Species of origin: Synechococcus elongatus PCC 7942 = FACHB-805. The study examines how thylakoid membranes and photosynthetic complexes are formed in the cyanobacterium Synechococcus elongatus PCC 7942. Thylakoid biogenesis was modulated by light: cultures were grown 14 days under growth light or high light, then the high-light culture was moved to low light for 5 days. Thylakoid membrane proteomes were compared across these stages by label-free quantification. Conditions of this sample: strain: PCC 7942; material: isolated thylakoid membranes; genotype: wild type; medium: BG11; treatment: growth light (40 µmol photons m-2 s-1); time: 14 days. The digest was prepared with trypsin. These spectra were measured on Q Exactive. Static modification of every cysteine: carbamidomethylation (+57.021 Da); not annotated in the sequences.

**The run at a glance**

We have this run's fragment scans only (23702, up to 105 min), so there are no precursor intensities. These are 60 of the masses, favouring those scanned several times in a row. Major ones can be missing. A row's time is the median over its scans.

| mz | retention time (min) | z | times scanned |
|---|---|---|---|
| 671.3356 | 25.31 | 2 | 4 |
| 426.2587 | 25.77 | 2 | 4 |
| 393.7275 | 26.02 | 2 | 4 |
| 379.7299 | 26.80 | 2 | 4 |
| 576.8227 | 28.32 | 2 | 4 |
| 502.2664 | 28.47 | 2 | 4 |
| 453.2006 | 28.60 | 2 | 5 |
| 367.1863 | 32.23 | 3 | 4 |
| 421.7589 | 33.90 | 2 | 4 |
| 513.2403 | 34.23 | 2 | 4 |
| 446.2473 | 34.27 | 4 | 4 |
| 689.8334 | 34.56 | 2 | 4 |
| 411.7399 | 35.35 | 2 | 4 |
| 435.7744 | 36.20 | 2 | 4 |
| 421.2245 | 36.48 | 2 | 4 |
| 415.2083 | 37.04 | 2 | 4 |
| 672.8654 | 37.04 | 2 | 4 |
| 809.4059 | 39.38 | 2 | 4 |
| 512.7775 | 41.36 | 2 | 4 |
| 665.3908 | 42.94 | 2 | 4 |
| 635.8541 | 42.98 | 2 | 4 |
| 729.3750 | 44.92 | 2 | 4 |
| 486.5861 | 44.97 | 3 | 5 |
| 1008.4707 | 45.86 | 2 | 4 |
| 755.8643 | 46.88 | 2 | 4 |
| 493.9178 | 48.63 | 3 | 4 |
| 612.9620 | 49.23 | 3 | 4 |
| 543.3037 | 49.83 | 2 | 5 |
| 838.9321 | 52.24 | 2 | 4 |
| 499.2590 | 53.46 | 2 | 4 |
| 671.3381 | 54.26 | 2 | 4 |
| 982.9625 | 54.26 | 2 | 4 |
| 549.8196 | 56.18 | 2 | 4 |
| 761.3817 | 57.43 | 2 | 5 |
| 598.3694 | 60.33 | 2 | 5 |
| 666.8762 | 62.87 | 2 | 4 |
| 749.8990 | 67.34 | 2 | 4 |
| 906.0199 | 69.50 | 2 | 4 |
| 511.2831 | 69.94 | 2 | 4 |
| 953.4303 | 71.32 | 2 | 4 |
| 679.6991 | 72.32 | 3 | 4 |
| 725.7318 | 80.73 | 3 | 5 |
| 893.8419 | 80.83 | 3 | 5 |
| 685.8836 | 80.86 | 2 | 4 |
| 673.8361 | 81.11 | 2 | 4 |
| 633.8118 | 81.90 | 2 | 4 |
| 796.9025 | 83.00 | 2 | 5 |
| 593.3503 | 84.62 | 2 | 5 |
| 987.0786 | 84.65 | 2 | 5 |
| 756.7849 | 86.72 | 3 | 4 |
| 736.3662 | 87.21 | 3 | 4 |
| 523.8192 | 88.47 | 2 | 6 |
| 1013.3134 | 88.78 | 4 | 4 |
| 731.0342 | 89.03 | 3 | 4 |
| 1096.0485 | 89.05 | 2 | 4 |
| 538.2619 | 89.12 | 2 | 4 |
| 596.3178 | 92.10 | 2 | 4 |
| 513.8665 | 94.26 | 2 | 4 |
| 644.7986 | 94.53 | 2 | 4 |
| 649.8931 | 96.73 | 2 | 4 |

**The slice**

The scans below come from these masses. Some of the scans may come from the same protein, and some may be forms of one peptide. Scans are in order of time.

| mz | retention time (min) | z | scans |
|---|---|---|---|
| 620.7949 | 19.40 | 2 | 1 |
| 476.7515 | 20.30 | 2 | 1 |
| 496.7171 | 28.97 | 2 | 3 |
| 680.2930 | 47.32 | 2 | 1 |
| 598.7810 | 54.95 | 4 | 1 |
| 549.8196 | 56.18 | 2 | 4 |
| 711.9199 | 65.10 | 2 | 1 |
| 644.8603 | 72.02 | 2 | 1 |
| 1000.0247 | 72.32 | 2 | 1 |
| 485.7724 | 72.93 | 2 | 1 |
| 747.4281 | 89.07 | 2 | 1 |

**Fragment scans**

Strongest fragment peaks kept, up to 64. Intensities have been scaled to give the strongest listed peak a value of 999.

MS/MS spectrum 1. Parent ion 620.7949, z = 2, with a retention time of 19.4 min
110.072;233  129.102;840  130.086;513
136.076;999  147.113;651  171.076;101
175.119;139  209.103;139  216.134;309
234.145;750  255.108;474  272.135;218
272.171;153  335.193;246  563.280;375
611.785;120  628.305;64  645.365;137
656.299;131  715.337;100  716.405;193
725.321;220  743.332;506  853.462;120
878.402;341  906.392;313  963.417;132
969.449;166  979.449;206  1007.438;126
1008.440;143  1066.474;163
Peaks accounted for: y1 147.11, y2 234.15, y3 335.19, y9 969.45, y10(2+) 563.28, b2 272.14, b6 656.30, b7 743.33, b8 906.39, b9 1007.44, y1-18 129.10, y1-17 130.09, y2-18 216.13, b2-17 255.11, b7-18 725.32, a6 628.31, a7 715.34, a8 878.40, a9 979.45, p-18(2+) 611.79, imm. Y 136.08, b9+i 1008.44
Candidate peptides: {"DRPSEASYTSK": 0.99}

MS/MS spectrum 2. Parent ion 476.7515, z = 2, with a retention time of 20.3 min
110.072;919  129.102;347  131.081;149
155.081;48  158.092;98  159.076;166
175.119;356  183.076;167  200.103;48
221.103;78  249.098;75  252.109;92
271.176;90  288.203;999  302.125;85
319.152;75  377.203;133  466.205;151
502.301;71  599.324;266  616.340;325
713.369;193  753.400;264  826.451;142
Peaks accounted for: y1 175.12, y2 288.20, y4 502.30, y5 616.34, y6 753.40, y6(2+) 377.20, b2 200.10, y1-17 158.09, y2-17 271.18, b2-17 183.08, b3-18 319.15, int(HN) 252.11, int(HNVD) 466.21, imm. H 110.07
Candidate peptides: {"AQHNVDLR": 0.99}

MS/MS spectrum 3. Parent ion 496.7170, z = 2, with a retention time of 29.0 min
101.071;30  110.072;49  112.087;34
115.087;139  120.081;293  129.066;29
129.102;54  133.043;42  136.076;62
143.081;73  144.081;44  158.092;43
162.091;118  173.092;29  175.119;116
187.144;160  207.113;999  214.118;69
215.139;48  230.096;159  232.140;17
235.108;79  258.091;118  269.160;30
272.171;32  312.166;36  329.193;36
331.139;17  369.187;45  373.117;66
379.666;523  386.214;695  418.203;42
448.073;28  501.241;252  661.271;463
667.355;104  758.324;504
Peaks accounted for: y1 175.12, y2 232.14, y3 329.19, y4 386.21, y5 501.24, y6 661.27, y6(2+) 331.14, y7 758.32, y7(2+) 379.67, b2 235.11, y1-17 158.09, y3-17 312.17, y4-17 369.19, a2 207.11, int(PC-28) 230.10, int(PC) 258.09, int(PCD) 373.12, imm. R-17 112.09, imm. F 120.08, imm. C(cam) 133.04
Candidate peptides: {"SFPCDGPGR": 0.99}

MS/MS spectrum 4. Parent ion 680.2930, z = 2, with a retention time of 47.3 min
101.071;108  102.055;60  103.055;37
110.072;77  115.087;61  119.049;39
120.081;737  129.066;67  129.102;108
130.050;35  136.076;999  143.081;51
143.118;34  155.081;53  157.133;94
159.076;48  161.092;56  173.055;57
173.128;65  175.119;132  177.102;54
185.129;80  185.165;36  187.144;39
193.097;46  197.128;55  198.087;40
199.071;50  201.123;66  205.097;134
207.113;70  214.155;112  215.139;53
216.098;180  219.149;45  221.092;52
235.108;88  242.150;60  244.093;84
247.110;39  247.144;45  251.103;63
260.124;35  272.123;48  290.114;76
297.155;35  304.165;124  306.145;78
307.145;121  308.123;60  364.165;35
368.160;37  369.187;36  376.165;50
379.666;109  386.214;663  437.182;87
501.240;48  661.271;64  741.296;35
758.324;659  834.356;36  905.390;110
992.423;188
Against scan 3, the neutral mass is about 367.15 Da heavier. Shared peaks include that scan's y1, y4, y5, y6, y7 and y7(2+).
Peaks accounted for: y1 175.12, y4 386.21, y5 501.24, y6 661.27, y7 758.32, y7(2+) 379.67, y8 905.39, y9 992.42, b2 205.10, b3 368.16, y4-17 369.19, y7-17 741.30, b4-18 437.18, a2 177.10, int(GP) 155.08, int(DG) 173.06, int(GY-28) 193.10, int(SF-28) 207.11, int(GY) 221.09, int(SF) 235.11, int(YS) 251.10, int(GYS-18) 290.11, int(GYS) 308.12, imm. F 120.08, imm. Y 136.08
Candidate peptides: {"FGYSFPCDGPGR": 0.99}

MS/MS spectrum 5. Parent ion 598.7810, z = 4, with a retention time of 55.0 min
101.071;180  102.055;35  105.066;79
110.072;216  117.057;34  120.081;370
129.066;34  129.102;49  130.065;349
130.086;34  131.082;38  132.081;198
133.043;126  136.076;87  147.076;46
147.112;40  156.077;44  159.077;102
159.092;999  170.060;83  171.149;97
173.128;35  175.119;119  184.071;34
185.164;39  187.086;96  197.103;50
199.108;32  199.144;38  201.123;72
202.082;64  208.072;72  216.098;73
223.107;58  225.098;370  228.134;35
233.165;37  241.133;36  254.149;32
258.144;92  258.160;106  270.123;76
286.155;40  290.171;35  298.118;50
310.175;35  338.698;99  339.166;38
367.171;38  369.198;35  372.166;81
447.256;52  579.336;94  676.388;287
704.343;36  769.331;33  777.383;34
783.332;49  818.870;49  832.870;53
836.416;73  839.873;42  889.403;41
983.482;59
Peaks accounted for: no assignments
Candidate peptides: unassigned

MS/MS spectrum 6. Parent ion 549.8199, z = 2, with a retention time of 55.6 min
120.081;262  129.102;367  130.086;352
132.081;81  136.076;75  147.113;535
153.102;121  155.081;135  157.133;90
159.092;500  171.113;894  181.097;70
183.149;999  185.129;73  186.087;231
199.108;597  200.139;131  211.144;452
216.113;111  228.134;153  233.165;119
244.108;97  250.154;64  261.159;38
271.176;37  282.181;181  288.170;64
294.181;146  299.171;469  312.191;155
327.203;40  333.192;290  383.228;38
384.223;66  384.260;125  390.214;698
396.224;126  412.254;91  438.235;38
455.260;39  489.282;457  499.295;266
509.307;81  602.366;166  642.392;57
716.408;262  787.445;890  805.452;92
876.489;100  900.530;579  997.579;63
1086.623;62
Peaks accounted for: y1 147.11, y2 333.19, y3 390.21, y4 489.28, y5 602.37, y6 716.41, y7 787.45, y8 900.53, y9 997.58, y9(2+) 499.30, b2 199.11, b3 312.19, b4 383.23, y1-18 129.10, y1-17 130.09, b2-18 181.10, b3-18 294.18, a2 171.11, int(LA-28) 157.13, int(PL-28) 183.15, int(LA) 185.13, int(AN) 186.09, int(NI-28) 200.14, int(PL) 211.14, int(GW-28) 216.11, int(NI) 228.13, int(GW) 244.11, int(PLA) 282.18, int(LAN) 299.17, int(NIV) 327.20, int(NIVG) 384.22, int(PLAN) 396.22, int(LANI) 412.25, int(PLANI) 509.31, imm. W 159.09
Candidate peptides: {"TPLANIVGWK": 0.99}

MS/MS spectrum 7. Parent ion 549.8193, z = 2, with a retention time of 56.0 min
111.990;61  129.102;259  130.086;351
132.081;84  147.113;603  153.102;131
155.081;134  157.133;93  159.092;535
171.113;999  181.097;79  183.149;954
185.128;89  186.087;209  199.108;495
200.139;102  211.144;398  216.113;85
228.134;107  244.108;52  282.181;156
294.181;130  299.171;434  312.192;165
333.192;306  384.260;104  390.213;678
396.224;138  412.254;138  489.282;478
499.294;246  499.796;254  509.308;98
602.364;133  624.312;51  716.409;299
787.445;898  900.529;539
The same precursor as scan 6 and at about the same time. Shared peaks include that scan's y2, y3, y4, y5, y6, y7, y8 and y9(2+).
Peaks accounted for: y1 147.11, y2 333.19, y3 390.21, y4 489.28, y5 602.36, y6 716.41, y7 787.45, y8 900.53, y9(2+) 499.29, b2 199.11, b3 312.19, y1-18 129.10, y1-17 130.09, b2-18 181.10, b3-18 294.18, a2 171.11, int(LA-28) 157.13, int(PL-28) 183.15, int(LA) 185.13, int(AN) 186.09, int(NI-28) 200.14, int(PL) 211.14, int(GW-28) 216.11, int(NI) 228.13, int(GW) 244.11, int(PLA) 282.18, int(LAN) 299.17, int(PLAN) 396.22, int(LANI) 412.25, int(PLANI) 509.31, imm. W 159.09, y9(2+)+i 499.80
Candidate peptides: {"TPLANIVGWK": 0.99}

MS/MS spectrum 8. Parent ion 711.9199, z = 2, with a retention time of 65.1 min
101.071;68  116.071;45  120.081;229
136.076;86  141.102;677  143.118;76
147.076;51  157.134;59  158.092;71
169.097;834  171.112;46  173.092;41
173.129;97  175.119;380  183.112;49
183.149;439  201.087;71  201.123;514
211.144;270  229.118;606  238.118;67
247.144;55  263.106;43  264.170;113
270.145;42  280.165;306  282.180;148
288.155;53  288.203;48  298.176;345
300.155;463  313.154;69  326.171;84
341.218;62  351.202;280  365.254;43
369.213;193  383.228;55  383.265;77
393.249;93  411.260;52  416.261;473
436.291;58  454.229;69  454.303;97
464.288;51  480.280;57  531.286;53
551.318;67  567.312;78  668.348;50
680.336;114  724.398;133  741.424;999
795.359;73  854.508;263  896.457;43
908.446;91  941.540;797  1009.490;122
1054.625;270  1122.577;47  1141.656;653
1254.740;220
Peaks accounted for: y1 175.12, y2 288.20, y3 416.26, y4 531.29, y6 741.42, y7 854.51, y8 941.54, y9 1054.63, y10 1141.66, y11 1254.74, b2 169.10, b3 282.18, b4 369.21, y1-17 158.09, y6-17 724.40, b3-18 264.17, b4-18 351.20, b5-18 464.29, b6-18 551.32, a2 141.10, a4 341.22, int(LS-28) 173.13, int(LS-18) 183.11, int(PL-28) 183.15, int(LS) 201.12, int(PL) 211.14, int(SLS-18) 270.15, int(PLS-18) 280.17, int(SLS) 288.16, int(PLS) 298.18, int(PLD) 326.17, int(PLSL) 411.26, int(PLDQ) 454.23, int(PLDQL) 567.31, imm. Q 101.07
Candidate peptides: {"APLSLSLPLDQLR": 0.99}
Likely co-fragmented peptide: DLALTLDSEFAAR (2+, m/z 711.37): b2 229.12, b3 300.16, y6 680.34, y7 795.36, y8 908.45, y9 1009.49, y10 1122.58

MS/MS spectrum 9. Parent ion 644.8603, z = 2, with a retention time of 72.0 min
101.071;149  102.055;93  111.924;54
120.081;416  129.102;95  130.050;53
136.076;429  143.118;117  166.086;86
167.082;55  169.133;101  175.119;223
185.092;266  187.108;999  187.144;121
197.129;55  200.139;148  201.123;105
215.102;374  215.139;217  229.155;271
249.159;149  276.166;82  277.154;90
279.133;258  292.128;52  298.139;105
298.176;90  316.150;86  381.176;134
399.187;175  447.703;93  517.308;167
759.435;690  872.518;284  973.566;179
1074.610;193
Peaks accounted for: y1 175.12, y2 276.17, y4 517.31, y6 759.44, y7 872.52, y8 973.57, y9 1074.61, b2 215.10, b3 316.15, b3-18 298.14, b4-18 399.19, a2 187.11, int(TL-28) 187.14, int(TL-18) 197.13, int(VT) 201.12, int(TL) 215.14, imm. Q 101.07, imm. E 102.06
Candidate peptides: {"DVTTLIEQITR": 0.99}

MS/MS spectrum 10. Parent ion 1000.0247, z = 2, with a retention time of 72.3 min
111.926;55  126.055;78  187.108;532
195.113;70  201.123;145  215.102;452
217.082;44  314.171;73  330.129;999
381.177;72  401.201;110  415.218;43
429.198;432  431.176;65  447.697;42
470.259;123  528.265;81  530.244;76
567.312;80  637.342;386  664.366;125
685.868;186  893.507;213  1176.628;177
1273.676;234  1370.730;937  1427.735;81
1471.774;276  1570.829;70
Peaks accounted for: y7 893.51, y10 1176.63, y11 1273.68, y11(2+) 637.34, y12 1370.73, y12(2+) 685.87, y13 1471.77, b2 215.10, b3 330.13, b4 429.20, b5 528.27, a2 187.11, a4 401.20, int(PP) 195.11, int(VT) 201.12, int(VDV) 314.17, int(PPAD) 381.18, int(DVVT) 415.22
Candidate peptides: {"DVDVVTPPPADILTEVYR": 0.90}

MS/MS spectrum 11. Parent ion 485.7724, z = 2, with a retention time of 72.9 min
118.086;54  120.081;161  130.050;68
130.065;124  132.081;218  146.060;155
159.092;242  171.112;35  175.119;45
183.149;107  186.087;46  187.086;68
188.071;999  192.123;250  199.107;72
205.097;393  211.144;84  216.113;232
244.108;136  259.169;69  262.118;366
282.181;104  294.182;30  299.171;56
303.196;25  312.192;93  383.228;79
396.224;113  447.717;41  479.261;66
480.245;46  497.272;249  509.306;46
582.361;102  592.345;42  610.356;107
Relative to scan 7, this peptide measures about 128.09 Da lighter. Shared peaks include scan 7's b2 and b3. Shifted by that mass: scan 7's y2 to 205.10 (y1 here), y3 to 262.12 (y2 here).
Peaks accounted for: y1 205.10, y2 262.12, b2 199.11, b3 312.19, b4 383.23, b5 497.27, b6 610.36, y1-18 187.09, y2-18 244.11, b3-18 294.18, b5-18 479.26, b5-17 480.25, b6-18 592.35, a2 171.11, a6 582.36, int(PLA) 282.18, int(LAN) 299.17, int(PLAN) 396.22, int(PLANI) 509.31, imm. W 159.09
Candidate peptides: {"TPLANIVGW": 0.99}

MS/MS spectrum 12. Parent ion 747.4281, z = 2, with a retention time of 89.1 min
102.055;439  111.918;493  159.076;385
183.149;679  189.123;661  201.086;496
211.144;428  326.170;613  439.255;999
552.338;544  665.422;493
Peaks accounted for: y2 189.12, b2 211.14, b4 439.26, b5 552.34, b6 665.42, a2 183.15, int(TG) 159.08, int(AE) 201.09, int(PID) 326.17, imm. E 102.06
Candidate peptides: {"LPIDLIPIAEETGL": 0.90}

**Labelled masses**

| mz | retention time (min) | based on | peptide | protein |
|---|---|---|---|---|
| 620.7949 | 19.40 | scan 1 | DRPSEASYTSK | hisI |
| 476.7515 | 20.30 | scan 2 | AQHNVDLR | hisI |
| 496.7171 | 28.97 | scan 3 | SFPCDGPGR | psaB |
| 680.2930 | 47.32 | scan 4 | FGYSFPCDGPGR | psaB |
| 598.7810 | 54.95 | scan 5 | not assigned | - |
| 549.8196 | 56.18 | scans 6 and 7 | TPLANIVGWK | psaB |
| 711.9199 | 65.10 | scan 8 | APLSLSLPLDQLR | hisI |
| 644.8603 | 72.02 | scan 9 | DVTTLIEQITR | Diguanylate cyclase/phosphodiesterase with PAS/PAC and GAF sensor(S) (Q31P31) |
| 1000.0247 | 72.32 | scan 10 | DVDVVTPPPADILTEVYR | hisI |
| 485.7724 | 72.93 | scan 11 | TPLANIVGW | psaB |
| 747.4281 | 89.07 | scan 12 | LPIDLIPIAEETGL | Diguanylate cyclase/phosphodiesterase with PAS/PAC and GAF sensor(S) (Q31P31) |

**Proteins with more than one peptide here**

- Scans 1, 2, 8 and 10: 4 peptides of Histidine biosynthesis bifunctional protein HisIE (hisI, Q31LP4). These scans cover residues 2-14, 111-128, 135-145 and 193-200 of its 211 residues.
- Scans 3, 4, 6, 7 and 11: 4 peptides of Photosystem I P700 chlorophyll a apoprotein A2 (psaB, Q31LJ1). These scans cover residues 553-564 and 685-694 of its 734 residues.
- Scans 9 and 12: 2 peptides of Diguanylate cyclase/phosphodiesterase with PAS/PAC and GAF sensor(S) (Synpcc7942_1158, Q31P31). These scans cover residues 170-180 and 841-854 of its 1047 residues.